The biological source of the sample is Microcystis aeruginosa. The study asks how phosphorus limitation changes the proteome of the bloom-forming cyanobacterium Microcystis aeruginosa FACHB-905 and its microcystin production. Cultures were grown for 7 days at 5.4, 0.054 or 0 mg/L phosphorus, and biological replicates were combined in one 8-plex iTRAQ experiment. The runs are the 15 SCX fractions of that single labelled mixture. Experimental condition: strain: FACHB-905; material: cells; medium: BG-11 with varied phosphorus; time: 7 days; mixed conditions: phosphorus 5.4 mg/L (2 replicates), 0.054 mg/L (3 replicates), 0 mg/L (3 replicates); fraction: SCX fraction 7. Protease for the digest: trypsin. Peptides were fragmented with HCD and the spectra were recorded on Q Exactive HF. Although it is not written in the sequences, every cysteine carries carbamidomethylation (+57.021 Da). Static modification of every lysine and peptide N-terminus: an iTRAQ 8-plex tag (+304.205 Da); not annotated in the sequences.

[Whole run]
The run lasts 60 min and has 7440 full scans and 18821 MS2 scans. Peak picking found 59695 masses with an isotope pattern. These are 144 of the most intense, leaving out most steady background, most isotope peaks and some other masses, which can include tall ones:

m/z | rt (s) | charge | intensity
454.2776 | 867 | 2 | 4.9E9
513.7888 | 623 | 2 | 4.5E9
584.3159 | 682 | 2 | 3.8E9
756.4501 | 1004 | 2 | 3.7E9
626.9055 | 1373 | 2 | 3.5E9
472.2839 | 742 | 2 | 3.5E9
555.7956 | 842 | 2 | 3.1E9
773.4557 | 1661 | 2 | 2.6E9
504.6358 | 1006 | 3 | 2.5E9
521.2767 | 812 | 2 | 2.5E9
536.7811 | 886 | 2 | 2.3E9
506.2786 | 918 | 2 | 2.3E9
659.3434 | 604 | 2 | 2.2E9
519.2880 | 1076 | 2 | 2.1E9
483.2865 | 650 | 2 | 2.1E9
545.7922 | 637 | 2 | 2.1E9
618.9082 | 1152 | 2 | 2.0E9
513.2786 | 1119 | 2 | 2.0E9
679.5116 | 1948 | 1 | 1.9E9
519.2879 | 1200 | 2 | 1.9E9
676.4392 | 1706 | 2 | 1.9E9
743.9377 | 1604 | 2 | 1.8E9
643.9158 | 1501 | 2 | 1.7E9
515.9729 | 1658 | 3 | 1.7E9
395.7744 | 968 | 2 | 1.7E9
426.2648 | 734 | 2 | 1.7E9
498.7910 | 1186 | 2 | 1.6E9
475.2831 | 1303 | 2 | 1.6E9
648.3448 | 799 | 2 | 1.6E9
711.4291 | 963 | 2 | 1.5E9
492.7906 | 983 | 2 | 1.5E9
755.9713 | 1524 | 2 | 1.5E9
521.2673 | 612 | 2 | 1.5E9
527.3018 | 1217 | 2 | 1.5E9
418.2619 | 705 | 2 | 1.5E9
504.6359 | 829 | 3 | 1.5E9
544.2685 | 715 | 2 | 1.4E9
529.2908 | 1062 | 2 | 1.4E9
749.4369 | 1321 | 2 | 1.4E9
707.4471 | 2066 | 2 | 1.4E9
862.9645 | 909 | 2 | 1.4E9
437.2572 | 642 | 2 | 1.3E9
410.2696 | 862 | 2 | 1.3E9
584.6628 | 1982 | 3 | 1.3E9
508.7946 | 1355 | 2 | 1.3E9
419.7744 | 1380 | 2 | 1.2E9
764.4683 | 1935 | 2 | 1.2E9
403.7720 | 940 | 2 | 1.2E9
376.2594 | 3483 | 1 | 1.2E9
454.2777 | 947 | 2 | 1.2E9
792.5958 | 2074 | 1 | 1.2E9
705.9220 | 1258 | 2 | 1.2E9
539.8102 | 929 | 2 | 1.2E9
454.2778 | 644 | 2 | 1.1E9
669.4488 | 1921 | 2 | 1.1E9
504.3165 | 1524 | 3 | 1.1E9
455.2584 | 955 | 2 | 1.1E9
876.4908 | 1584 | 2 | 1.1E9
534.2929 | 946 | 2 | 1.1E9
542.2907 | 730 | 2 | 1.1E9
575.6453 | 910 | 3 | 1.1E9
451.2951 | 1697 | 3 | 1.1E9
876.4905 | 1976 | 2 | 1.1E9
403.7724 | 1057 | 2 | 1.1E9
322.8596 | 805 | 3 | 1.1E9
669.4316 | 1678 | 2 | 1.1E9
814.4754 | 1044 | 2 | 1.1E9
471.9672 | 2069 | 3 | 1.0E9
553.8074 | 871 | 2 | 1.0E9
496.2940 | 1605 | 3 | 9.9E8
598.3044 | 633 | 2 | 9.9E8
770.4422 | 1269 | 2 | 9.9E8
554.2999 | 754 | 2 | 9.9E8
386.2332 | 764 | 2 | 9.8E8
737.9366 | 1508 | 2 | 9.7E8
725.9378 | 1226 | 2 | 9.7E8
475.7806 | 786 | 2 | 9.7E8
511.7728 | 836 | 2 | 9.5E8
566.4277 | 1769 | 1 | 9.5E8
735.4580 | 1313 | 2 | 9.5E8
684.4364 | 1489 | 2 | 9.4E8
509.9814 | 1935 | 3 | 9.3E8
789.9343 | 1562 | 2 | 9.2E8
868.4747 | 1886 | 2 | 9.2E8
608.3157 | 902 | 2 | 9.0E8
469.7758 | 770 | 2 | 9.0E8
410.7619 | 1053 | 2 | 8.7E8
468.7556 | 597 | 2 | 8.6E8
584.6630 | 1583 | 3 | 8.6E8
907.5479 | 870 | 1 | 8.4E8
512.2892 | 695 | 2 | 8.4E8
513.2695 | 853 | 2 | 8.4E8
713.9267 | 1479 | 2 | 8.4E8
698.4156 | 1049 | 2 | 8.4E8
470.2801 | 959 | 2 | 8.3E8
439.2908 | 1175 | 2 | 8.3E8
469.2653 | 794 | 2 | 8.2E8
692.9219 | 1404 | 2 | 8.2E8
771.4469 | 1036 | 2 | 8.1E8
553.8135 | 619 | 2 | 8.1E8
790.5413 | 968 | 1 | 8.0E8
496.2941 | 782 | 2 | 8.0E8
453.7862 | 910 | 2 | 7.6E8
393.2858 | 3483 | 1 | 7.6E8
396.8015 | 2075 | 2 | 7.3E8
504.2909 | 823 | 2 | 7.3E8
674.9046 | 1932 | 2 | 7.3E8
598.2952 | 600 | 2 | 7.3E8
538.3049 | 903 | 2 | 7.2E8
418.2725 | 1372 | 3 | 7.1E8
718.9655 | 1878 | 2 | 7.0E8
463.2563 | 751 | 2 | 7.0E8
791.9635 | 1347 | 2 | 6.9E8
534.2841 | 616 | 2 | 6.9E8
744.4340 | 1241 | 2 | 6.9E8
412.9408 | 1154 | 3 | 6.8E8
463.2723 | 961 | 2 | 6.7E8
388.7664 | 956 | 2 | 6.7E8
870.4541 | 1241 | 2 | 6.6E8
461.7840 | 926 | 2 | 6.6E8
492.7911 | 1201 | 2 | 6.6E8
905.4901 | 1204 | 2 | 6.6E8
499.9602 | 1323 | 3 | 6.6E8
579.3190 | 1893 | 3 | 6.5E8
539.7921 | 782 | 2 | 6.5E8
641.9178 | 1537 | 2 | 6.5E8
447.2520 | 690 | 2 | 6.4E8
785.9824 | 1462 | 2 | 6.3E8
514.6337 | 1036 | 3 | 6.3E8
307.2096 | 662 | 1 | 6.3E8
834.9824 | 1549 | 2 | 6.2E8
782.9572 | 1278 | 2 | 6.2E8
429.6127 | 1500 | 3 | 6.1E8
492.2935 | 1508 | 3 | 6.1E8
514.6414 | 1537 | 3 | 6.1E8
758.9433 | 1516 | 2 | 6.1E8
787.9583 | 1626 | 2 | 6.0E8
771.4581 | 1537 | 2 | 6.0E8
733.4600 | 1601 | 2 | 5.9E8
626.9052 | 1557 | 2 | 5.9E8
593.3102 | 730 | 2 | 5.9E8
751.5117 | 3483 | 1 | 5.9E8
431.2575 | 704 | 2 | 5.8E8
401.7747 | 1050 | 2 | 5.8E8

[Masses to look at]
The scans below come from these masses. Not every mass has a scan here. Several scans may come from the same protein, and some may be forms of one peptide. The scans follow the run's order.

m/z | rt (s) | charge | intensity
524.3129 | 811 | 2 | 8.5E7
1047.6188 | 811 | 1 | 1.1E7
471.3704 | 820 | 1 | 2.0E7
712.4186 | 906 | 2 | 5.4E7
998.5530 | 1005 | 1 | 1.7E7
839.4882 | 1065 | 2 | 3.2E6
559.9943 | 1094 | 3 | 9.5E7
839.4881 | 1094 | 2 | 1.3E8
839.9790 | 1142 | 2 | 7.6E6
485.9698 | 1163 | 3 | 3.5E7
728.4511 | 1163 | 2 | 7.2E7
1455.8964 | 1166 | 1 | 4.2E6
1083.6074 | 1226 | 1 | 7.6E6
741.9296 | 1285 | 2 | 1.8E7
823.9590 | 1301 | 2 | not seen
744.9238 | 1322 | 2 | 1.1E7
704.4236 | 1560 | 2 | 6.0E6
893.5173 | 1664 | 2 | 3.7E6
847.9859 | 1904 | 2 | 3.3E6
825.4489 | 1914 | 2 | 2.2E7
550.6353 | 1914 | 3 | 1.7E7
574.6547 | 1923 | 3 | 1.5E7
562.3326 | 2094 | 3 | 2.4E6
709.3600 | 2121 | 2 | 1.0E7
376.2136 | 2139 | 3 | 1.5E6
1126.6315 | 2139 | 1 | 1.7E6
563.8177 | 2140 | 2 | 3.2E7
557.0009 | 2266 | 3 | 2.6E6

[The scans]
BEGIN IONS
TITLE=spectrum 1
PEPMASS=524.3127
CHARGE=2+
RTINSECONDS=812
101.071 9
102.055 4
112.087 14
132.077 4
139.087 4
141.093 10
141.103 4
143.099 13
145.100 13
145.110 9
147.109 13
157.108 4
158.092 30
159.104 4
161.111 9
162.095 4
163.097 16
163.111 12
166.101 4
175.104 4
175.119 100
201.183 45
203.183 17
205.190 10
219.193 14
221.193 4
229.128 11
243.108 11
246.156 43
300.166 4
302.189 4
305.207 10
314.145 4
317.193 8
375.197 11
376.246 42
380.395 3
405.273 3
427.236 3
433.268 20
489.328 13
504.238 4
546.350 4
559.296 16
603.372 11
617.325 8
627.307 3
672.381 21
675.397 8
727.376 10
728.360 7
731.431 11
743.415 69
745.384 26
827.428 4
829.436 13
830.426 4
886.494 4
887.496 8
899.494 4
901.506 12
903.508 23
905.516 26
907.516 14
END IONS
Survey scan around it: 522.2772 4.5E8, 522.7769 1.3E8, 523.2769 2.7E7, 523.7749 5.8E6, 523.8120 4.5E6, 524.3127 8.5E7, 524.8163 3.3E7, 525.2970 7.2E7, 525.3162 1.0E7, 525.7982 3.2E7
Interpreted peaks: 175.12 [y1] | 246.16 [y2] | 376.25 [b1] | 158.09 [y1-NH3] | 672.38 [y6] | 559.30 [y5] | 112.09 [R-NH3 immonium] | 489.33 [b2] | 603.37 [b3] | 731.43 [b4] | 229.13 [y2-NH3] | 101.07 [Q immonium] | 317.19 [y3] | 300.17 [y3-NH3] | 314.15 [int NQA] | 157.11 [y1-H2O]
Peptide candidates:
1. ALNQAAR: almost certain

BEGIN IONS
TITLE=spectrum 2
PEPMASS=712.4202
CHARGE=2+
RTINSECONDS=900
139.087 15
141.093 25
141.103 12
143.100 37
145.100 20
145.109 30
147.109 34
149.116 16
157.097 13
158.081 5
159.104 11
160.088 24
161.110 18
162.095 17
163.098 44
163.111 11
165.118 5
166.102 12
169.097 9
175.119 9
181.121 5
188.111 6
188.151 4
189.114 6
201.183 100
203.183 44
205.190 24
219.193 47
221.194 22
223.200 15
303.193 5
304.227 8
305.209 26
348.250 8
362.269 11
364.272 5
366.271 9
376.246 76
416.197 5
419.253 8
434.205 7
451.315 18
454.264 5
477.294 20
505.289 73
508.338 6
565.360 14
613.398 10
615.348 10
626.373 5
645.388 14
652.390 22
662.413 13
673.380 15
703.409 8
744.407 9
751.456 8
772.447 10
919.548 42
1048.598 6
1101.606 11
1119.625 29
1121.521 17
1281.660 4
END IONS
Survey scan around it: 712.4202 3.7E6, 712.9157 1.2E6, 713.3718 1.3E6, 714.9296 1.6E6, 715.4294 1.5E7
Interpreted peaks: 376.25 [b1] | 505.29 [b2] | 919.55 [y7] | 305.21 [cleaved tag] | 652.39 [y4] | 477.29 [a2] | 451.32 [y1] | 673.38 [b4] | 565.36 [y3] | 645.39 [a4] | 772.45 [b5] | 703.41 [p-H2O 2+] | 348.25 [a1] | 751.46 [y5] | 508.34 [y2] | 1048.60 [y8]
Peptide candidates:
1. AEPAVSGGK: almost certain

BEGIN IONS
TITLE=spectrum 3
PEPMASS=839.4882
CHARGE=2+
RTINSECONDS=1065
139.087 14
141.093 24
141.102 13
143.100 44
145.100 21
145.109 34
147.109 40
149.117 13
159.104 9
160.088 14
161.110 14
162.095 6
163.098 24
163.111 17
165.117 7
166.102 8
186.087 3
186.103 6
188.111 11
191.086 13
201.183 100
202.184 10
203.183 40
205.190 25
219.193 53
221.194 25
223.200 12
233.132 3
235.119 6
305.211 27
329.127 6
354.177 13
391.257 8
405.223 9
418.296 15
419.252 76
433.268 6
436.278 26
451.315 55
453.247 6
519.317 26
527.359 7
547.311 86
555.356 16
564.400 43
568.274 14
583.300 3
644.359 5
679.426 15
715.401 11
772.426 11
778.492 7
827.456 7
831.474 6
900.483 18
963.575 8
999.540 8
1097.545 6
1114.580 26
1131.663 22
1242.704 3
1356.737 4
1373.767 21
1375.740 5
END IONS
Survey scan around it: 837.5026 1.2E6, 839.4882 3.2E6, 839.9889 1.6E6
Interpreted peaks: 547.31 [b2] | 419.25 [b1] | 451.32 [y1] | 564.40 [y2] | 305.21 [cleaved tag] | 519.32 [a2] | 1114.58 [b8] | 1131.66 [y8] | 900.48 [b6] | 679.43 [y3] | 568.27 [int PAGQVD] | 354.18 [int QPAG] | 715.40 [b4] | 772.43 [b5] | 391.26 [a1] | 963.58 [y6] | 999.54 [b7] | 778.49 [y4] | 453.25 [int PAGQV] | 1097.55 [b8-NH3] | 644.36 [b3] | 1242.70 [y9-NH3]
Peptide candidates:
1. NQPAGQVDIK: almost certain

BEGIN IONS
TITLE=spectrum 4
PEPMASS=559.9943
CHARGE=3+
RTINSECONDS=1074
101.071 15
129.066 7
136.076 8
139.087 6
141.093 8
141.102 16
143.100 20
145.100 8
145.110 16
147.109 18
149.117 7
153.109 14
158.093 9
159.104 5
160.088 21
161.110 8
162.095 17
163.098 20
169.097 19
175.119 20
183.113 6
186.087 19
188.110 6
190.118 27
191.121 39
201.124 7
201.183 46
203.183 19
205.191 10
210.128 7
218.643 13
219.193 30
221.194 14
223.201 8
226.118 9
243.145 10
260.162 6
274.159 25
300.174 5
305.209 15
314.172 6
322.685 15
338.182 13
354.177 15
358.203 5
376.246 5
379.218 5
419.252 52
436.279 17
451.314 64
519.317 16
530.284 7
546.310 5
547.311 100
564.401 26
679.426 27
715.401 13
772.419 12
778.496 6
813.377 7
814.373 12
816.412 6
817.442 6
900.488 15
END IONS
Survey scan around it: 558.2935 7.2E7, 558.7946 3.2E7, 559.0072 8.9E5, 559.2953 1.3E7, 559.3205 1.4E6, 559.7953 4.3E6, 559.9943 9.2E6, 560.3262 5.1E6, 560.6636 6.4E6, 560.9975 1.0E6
Same neutral mass as scan 3, at another charge and at about the same time. Shared peaks include scan 3's b2, b4, b5, b6, y1, y2, y3 and y4.
Interpreted peaks: 547.31 [b2] | 451.31 [y1] | 419.25 [b1] | 679.43 [y3] | 564.40 [y2] | 519.32 [a2] | 900.49 [b6] | 354.18 [int QPAG] | 101.07 [Q immonium] | 305.21 [cleaved tag] | 715.40 [b4] | 772.42 [b5] | 226.12 [int PAG] | 530.28 [b2-NH3] | 778.50 [y4]
Peptide candidates:
1. NQPAGQVDIK: almost certain

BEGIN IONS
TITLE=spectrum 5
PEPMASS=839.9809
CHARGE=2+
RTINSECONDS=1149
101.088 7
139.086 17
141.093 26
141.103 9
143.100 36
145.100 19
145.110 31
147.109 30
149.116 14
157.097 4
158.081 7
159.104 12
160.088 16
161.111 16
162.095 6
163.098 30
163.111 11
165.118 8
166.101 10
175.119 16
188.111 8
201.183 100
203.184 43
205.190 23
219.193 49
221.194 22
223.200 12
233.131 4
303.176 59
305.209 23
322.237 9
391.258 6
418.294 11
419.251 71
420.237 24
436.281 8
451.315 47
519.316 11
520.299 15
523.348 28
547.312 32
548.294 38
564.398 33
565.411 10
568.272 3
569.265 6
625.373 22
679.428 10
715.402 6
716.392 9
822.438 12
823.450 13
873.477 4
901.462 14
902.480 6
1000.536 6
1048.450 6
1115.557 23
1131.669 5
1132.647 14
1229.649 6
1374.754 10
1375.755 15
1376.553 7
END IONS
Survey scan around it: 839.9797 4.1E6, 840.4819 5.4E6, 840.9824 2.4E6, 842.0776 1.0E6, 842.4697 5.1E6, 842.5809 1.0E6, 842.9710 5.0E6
Against scan 3, the neutral mass is about 0.99 Da heavier. Shared peaks include that scan's b1, b2, b4, y1, y2 and y3. Shifted by that mass: scan 3's b6 to 901.46, b7 to 1000.54, b8 to 1115.56, y8 to 1132.65.
Interpreted peaks: 419.25 [b1] | 451.32 [y1] | 564.40 [y2] | 547.31 [b2] | 1115.56 [b8] | 305.21 [cleaved tag] | 1132.65 [y8] | 901.46 [b6] | 519.32 [a2] | 679.43 [y3] | 715.40 [b4] | 391.26 [a1] | 1000.54 [b7]
Peptide candidates:
1. NQPAGQ(deam)VDIK: about even
2. N(deam)QPAGQVDIK: less likely
3. NQ(deam)PAGQVDIK: less likely

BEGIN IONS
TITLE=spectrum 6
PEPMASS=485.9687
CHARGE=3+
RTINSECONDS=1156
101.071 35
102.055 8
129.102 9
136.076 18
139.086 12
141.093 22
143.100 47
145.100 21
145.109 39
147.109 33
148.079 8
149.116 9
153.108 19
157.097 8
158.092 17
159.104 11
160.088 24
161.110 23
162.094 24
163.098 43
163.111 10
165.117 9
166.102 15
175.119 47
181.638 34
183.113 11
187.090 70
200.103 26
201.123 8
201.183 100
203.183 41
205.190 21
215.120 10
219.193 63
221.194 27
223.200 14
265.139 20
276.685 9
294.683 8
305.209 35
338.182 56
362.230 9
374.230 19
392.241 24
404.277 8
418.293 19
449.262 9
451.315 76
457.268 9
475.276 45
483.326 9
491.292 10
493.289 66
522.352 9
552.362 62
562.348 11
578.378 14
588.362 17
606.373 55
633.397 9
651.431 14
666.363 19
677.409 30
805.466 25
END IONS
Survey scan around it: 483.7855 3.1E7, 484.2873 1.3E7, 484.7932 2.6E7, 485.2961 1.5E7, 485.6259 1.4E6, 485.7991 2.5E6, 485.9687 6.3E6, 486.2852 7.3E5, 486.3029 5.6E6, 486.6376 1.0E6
Interpreted peaks: 451.32 [y1] | 493.29 [b2] | 552.36 [y2] | 606.37 [b3] | 475.28 [b2-H2O] | 101.07 [Q immonium] | 305.21 [cleaved tag] | 677.41 [b4] | 805.47 [b5] | 392.24 [b1] | 588.36 [b3-H2O] | 651.43 [y3] | 578.38 [a3] | 276.69 [y2 2+]
Peptide candidates:
1. STIAQVTK: highly likely

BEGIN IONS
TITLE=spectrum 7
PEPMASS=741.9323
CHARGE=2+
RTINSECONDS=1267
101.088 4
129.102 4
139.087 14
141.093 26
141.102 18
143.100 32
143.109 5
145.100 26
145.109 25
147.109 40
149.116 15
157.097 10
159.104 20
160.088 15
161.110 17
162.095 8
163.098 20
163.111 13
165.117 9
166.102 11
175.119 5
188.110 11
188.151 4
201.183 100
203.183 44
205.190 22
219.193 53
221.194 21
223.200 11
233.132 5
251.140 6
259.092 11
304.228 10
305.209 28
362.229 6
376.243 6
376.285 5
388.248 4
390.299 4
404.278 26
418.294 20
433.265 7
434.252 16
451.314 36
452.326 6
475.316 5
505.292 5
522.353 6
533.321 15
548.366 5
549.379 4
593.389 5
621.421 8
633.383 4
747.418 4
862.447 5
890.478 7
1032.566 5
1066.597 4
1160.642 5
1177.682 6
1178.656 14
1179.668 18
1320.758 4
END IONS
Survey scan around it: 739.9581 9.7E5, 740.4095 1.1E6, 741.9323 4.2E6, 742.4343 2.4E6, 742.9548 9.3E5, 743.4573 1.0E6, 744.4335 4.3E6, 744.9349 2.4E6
Interpreted peaks: 451.31 [y1] | 305.21 [cleaved tag] | 404.28 [b1] | 533.32 [b2] | 890.48 [b5] | 522.35 [y2] | 593.39 [y3] | 376.29 [a1]
Peptide candidates:
1. VEIEDAAK: about even

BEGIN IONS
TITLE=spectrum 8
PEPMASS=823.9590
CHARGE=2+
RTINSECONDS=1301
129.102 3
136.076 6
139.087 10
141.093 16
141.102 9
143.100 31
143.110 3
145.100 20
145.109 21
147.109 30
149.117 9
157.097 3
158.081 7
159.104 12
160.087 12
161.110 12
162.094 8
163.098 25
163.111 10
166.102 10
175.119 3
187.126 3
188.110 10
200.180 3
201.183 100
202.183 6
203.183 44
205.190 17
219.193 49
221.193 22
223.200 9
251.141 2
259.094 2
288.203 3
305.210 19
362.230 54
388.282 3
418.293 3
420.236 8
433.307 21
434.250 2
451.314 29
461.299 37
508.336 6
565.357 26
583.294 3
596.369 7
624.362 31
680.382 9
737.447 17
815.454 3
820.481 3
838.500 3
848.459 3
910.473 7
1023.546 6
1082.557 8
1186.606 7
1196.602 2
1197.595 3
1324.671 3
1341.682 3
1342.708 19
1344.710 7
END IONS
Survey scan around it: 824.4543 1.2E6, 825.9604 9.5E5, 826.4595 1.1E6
Interpreted peaks: 362.23 [b1] | 461.30 [b2] | 624.36 [b3] | 451.31 [y1] | 565.36 [y3] | 433.31 [a2] | 305.21 [cleaved tag] | 737.45 [b4] | 680.38 [y4] | 1082.56 [b7] | 1186.61 [y8] | 910.47 [y6] | 596.37 [a3] | 136.08 [Y immonium] | 508.34 [y2] | 1023.55 [y7] | 838.50 [b5] | 1197.60 [b9 isotope] | 820.48 [b5-H2O] | 815.45 [p-NH3 2+] | 1196.60 [b9]
Peptide candidates:
1. GVYLTEDGGK: almost certain

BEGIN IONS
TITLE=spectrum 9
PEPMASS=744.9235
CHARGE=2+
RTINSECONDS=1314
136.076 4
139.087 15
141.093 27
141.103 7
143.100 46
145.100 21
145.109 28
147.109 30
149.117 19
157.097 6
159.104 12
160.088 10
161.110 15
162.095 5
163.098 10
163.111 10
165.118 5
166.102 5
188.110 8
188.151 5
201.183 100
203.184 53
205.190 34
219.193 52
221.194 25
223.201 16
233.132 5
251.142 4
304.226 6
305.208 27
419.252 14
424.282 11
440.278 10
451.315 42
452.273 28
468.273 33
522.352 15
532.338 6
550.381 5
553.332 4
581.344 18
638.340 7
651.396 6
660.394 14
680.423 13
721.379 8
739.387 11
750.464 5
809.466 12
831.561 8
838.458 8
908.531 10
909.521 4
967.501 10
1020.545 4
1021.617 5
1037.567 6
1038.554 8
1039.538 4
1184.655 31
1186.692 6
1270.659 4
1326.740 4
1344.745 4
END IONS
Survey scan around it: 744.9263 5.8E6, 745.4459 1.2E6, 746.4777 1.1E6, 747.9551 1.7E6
Interpreted peaks: 451.32 [y1] | 452.27 [b1] | 522.35 [y2] | 424.28 [a1] | 739.39 [b4] | 967.50 [b6] | 1038.55 [b7] | 721.38 [b4-H2O] | 838.46 [b5] | 651.40 [y3] | 1037.57 [y7] | 750.46 [y4] | 553.33 [b2] | 1020.55 [b7-H2O]
Peptide candidates:
1. FTDAVEAK: almost certain

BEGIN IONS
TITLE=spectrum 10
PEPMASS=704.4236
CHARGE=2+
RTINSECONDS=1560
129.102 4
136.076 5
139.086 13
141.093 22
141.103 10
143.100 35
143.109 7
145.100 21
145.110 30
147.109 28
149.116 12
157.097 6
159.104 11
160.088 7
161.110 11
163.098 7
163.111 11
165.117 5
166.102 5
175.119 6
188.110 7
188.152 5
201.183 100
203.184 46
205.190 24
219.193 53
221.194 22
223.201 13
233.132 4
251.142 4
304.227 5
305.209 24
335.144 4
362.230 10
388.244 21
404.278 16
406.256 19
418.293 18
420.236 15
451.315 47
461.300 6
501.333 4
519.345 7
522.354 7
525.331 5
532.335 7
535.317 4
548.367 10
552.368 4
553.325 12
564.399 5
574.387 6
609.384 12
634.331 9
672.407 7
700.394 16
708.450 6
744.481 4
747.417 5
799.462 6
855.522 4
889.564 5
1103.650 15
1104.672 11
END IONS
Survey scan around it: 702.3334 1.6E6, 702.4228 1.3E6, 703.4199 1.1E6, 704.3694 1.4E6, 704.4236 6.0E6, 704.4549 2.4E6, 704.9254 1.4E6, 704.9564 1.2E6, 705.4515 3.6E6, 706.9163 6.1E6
Interpreted peaks: 451.32 [y1] | 305.21 [cleaved tag] | 406.26 [b1] | 700.39 [b3] | 609.38 [y3] | 553.33 [b2] | 708.45 [y4] | 799.46 [b4] | 525.33 [a2] | 535.32 [b2-H2O] | 855.52 [y5] | 552.37 [y2]
Peptide candidates:
1. TFFVGTK: highly likely

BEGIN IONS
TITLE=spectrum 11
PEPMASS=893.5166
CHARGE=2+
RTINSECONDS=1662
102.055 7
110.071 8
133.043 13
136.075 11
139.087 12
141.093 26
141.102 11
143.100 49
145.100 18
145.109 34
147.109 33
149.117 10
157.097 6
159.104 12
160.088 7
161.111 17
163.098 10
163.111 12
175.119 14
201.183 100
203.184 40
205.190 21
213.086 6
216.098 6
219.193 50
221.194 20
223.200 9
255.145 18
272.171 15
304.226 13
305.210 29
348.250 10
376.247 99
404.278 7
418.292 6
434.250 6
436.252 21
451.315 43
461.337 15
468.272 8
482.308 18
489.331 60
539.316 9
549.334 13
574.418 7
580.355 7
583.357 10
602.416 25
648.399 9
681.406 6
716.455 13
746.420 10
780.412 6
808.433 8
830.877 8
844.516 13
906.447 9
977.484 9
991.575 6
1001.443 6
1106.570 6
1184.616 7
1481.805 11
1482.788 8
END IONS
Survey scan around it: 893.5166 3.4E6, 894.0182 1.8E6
Interpreted peaks: 376.25 [b1] | 489.33 [b2] | 451.32 [y1] | 305.21 [cleaved tag] | 602.42 [b3] | 461.34 [a2] | 844.52 [b5] | 716.46 [b4] | 348.25 [a1] | 574.42 [a3] | 102.06 [E immonium] | 580.36 [y2] | 1184.62 [y7] | 681.41 [y3] | 991.58 [b6]
Peptide candidates:
1. ALINQFNTEK: almost certain

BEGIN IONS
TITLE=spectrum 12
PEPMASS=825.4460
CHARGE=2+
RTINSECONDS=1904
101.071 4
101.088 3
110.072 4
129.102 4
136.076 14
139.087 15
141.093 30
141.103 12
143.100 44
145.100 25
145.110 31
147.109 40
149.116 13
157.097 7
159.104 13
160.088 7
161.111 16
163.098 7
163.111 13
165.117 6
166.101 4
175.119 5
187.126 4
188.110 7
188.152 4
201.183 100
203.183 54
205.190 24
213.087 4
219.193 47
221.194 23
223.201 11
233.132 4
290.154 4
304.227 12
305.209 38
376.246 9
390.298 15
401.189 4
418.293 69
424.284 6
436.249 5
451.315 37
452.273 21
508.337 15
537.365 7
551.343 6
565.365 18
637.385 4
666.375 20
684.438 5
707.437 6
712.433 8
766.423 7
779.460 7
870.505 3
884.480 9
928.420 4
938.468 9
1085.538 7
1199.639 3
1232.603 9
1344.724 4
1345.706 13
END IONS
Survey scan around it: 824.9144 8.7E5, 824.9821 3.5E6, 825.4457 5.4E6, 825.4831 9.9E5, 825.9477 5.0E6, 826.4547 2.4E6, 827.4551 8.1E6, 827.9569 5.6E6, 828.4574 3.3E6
Interpreted peaks: 418.29 [b1] | 451.32 [y1] | 565.37 [b2] | 508.34 [y2] | 390.30 [a1] | 884.48 [b5] | 1232.60 [y8] | 938.47 [y6] | 712.43 [b3] | 766.42 [y4] | 537.37 [a2] | 1085.54 [y7] | 684.44 [a3] | 637.39 [y3]
Peptide candidates:
1. IFFGDEQ(deam)GK: almost certain

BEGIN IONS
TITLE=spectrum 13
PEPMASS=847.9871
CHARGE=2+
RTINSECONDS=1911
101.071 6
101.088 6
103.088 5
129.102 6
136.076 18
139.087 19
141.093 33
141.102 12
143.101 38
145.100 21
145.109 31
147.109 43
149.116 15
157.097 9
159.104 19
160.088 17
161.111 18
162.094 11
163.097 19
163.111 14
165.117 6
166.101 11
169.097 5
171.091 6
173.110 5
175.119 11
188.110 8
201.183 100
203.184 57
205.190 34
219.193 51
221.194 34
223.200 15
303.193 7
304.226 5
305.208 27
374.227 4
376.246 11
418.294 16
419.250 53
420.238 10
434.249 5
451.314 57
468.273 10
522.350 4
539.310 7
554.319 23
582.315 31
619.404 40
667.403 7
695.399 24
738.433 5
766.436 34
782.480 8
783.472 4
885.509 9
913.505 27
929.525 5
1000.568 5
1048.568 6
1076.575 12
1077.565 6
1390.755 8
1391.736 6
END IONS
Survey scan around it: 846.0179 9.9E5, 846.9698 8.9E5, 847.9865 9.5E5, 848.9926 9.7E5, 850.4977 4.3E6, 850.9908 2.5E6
Interpreted peaks: 451.31 [y1] | 419.25 [b1] | 619.40 [y3] | 766.44 [b4] | 582.32 [b2] | 913.51 [b5] | 695.40 [b3] | 554.32 [a2] | 136.08 [Y immonium] | 1076.58 [b6] | 885.51 [a5] | 782.48 [y4] | 667.40 [a3] | 1048.57 [a6] | 929.53 [y5] | 1000.57 [y6] | 522.35 [y2]
Peptide candidates:
1. NYLAFYPAK: almost certain

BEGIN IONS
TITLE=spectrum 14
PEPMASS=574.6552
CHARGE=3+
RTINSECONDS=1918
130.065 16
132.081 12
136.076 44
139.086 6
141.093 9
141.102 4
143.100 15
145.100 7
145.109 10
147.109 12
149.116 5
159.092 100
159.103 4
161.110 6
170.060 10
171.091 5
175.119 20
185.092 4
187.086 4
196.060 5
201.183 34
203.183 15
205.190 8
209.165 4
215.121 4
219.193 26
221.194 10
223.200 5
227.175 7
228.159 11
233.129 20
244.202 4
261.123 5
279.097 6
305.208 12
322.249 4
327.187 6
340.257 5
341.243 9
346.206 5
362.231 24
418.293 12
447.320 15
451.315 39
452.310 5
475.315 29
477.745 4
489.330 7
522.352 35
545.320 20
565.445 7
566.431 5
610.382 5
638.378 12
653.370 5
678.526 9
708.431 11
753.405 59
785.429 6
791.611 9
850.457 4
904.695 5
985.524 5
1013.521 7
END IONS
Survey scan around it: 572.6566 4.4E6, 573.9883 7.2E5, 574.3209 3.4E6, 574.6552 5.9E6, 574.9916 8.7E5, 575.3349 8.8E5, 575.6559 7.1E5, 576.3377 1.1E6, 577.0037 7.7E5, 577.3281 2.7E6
Interpreted peaks: 159.09 [W immonium] | 753.41 [b4] | 136.08 [Y immonium] | 451.32 [y1] | 522.35 [y2] | 475.32 [b2] | 362.23 [b1] | 233.13 [int PY-CO] | 447.32 [a2] | 305.21 [cleaved tag] | 638.38 [b3] | 708.43 [y3] | 1013.52 [b6] | 279.10 [int YD] | 346.21 [y3-NH3 2+] | 985.52 [a6] | 610.38 [a3] | 261.12 [int PY] | 850.46 [b5]
Peptide candidates:
1. GLYDPYWAK via the M+1 peak: almost certain

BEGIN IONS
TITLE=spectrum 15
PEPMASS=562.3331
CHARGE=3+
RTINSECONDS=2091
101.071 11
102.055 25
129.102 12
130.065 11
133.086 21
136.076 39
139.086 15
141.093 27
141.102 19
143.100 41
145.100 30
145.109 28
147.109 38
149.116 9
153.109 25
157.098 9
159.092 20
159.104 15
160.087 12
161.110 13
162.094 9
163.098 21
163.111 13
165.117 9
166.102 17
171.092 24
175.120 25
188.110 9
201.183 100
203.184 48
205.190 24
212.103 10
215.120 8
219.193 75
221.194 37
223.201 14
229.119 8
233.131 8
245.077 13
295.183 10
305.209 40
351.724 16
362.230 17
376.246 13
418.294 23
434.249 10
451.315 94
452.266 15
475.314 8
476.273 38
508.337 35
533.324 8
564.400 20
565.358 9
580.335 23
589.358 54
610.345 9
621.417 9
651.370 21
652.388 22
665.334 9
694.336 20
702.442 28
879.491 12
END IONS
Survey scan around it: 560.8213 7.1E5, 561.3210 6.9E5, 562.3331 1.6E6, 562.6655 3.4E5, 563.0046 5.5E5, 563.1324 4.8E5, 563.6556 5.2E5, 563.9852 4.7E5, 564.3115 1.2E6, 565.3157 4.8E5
Interpreted peaks: 451.32 [y1] | 589.36 [b3] | 305.21 [cleaved tag] | 476.27 [b2] | 702.44 [b4] | 652.39 [y3] | 362.23 [b1] | 565.36 [y2]
Peptide candidates:
1. GNLLM(ox)ALSNK: almost certain

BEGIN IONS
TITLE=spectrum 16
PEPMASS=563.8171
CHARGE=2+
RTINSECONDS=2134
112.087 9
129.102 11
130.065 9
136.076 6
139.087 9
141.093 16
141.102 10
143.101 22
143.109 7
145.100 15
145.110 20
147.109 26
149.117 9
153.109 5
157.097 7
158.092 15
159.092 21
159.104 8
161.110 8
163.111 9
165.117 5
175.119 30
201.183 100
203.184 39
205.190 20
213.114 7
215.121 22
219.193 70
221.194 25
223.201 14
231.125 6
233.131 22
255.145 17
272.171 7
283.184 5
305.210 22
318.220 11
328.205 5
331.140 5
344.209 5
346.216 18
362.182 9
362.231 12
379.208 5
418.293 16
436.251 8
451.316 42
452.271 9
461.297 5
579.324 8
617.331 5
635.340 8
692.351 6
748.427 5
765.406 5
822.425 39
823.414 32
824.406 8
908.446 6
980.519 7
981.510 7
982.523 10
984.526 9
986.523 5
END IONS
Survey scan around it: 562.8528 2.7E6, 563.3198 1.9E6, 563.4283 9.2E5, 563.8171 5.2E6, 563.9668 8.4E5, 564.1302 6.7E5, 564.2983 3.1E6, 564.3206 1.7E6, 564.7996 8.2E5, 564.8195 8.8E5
Interpreted peaks: 175.12 [y1] | 305.21 [cleaved tag] | 159.09 [W immonium] | 158.09 [y1-NH3] | 362.23 [b1] | 362.18 [y3-NH3] | 112.09 [R-NH3 immonium] | 635.34 [b3] | 579.32 [y5] | 748.43 [b4] | 617.33 [b3-H2O] | 379.21 [y3] | 765.41 [y6]
Peptide candidates:
1. GWSLFGR: highly likely

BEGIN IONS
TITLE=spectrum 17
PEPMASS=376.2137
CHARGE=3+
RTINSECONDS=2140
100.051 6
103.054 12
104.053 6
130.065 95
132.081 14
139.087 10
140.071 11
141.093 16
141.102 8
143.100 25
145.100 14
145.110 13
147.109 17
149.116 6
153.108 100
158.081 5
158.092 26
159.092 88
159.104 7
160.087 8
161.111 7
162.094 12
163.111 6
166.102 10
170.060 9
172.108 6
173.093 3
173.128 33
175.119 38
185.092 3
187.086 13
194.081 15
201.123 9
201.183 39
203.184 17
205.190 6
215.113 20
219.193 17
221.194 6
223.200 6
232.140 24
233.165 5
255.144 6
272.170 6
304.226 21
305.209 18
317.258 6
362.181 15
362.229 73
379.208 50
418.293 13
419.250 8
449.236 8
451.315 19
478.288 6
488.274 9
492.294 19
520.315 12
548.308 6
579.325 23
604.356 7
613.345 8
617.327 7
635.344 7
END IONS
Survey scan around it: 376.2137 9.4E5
Same neutral mass as scan 16, at another charge and at about the same time. Shared peaks include scan 16's b1, b3, y1, y3 and y5.
Interpreted peaks: 159.09 [W immonium] | 362.23 [b1] | 379.21 [y3] | 175.12 [y1] | 158.09 [y1-NH3] | 232.14 [y2] | 579.33 [y5] | 215.11 [y2-NH3] | 492.29 [y4] | 362.18 [y3-NH3] | 520.32 [a2] | 617.33 [b3-H2O] | 635.34 [b3] | 548.31 [b2]
Peptide candidates:
1. GWSLFGR: almost certain

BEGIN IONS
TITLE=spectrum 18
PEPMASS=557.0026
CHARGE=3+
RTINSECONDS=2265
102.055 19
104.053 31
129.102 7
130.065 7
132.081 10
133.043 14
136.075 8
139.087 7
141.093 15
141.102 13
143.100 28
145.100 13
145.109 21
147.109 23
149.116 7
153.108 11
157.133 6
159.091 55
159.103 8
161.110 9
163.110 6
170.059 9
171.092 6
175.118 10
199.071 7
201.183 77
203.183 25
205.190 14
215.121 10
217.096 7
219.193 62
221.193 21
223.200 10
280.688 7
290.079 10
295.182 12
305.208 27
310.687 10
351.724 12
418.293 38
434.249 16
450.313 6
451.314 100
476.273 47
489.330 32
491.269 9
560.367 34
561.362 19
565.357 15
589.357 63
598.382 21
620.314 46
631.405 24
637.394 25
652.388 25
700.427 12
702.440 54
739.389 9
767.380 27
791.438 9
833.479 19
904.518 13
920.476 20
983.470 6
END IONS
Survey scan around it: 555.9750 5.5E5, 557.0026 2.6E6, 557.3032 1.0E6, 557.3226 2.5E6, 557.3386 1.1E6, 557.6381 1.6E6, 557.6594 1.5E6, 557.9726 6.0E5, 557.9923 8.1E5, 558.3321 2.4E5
Against scan 15, this peptide measures about 15.99 Da lighter. Shared peaks include scan 15's b2, b3, b4, y1, y2 and y3.
Interpreted peaks: 451.31 [y1] | 589.36 [b3] | 702.44 [b4] | 476.27 [b2] | 104.05 [M immonium] | 305.21 [cleaved tag] | 652.39 [y3] | 561.36 [a3] | 833.48 [b5] | 565.36 [y2] | 904.52 [b6]
Peptide candidates:
1. GNLLMALSNK: almost certain

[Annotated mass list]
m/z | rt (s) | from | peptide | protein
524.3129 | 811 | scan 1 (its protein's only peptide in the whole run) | ALNQAAR | Glycoside hydrolase family 57 (B0JK51) (rests on one peptide)
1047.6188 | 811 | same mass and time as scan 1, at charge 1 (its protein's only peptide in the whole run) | ALNQAAR | Glycoside hydrolase family 57 (B0JK51) (rests on one peptide)
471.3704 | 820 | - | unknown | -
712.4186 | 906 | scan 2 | AEPAVSGGK | Carrier domain-containing protein (B0JGB3)
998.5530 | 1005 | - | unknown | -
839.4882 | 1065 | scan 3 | NQPAGQVDIK | Pyruvate/2-oxoglutarate dehydrogenase complex,dihydrolipoamide dehydrogenase (E3) component (B0JUQ4)
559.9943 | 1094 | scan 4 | NQPAGQVDIK | Pyruvate/2-oxoglutarate dehydrogenase complex,dihydrolipoamide dehydrogenase (E3) component (B0JUQ4)
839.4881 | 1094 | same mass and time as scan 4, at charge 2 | NQPAGQVDIK | Pyruvate/2-oxoglutarate dehydrogenase complex,dihydrolipoamide dehydrogenase (E3) component (B0JUQ4)
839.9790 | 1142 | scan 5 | NQPAGQ(deam)VDIK (site uncertain) | Pyruvate/2-oxoglutarate dehydrogenase complex,dihydrolipoamide dehydrogenase (E3) component (B0JUQ4)
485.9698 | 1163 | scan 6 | STIAQVTK | Pyruvate/2-oxoglutarate dehydrogenase complex,dihydrolipoamide dehydrogenase (E3) component (B0JUQ4)
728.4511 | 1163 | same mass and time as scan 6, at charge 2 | STIAQVTK | Pyruvate/2-oxoglutarate dehydrogenase complex,dihydrolipoamide dehydrogenase (E3) component (B0JUQ4)
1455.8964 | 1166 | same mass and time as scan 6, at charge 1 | STIAQVTK | Pyruvate/2-oxoglutarate dehydrogenase complex,dihydrolipoamide dehydrogenase (E3) component (B0JUQ4)
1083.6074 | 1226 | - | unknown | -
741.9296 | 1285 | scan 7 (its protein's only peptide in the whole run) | VEIEDAAK (uncertain) | gyrB, if the peptide is right (rests on one peptide)
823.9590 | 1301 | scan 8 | GVYLTEDGGK | Glycosyl hydrolase, BNR repeat-containing protein (B0JQ52)
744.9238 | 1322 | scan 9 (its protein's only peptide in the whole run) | FTDAVEAK | Band 7 protein like (B0JXW9) (rests on one peptide)
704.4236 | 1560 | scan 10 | TFFVGTK | Glycosyl hydrolase, BNR repeat-containing protein (B0JQ52)
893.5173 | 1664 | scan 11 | ALINQFNTEK | Pyruvate/2-oxoglutarate dehydrogenase complex,dihydrolipoamide dehydrogenase (E3) component (B0JUQ4)
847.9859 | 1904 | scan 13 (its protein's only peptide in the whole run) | NYLAFYPAK | DUF427 domain-containing protein (B0JPH3) (rests on one peptide)
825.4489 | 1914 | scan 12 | IFFGDEQ(deam)GK | Glycosyl hydrolase, BNR repeat-containing protein (B0JQ52)
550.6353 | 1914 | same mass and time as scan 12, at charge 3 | IFFGDEQ(deam)GK | Glycosyl hydrolase, BNR repeat-containing protein (B0JQ52)
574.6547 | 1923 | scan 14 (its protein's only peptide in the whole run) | GLYDPYWAK via the M+1 peak | Glycoside hydrolase family 57 (B0JK51) (rests on one peptide)
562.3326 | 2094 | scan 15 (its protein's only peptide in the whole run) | GNLLM(ox)ALSNK | nadE (rests on one peptide)
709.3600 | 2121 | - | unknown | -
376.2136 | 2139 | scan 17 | GWSLFGR | Carrier domain-containing protein (B0JGB3)
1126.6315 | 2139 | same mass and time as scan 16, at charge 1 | GWSLFGR | Carrier domain-containing protein (B0JGB3)
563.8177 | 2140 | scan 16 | GWSLFGR | Carrier domain-containing protein (B0JGB3)
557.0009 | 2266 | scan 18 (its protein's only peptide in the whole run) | GNLLMALSNK | nadE (rests on one peptide)

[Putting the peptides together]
- Scans 1 and 14: 2 peptides of Glycoside hydrolase family 57 (MAE_60830, B0JK51). These scans cover residues 309-317 and 451-457 of its 529 residues.
- Scans 2, 16 and 17: 2 peptides of Carrier domain-containing protein (MAE_22960, B0JGB3). These scans cover residues 104-119 of its 120 residues.
- Scans 3, 4, 5, 6 and 11: 3 peptides of Pyruvate/2-oxoglutarate dehydrogenase complex,dihydrolipoamide dehydrogenase (E3) component (MAE_46800, B0JUQ4). These scans cover residues 42-49, 68-77 and 85-94 of its 177 residues.
- Scans 8, 10 and 12: 3 peptides of Glycosyl hydrolase, BNR repeat-containing protein (MAE_06890, B0JQ52). These scans cover residues 152-161, 186-194 and 231-237 of its 775 residues.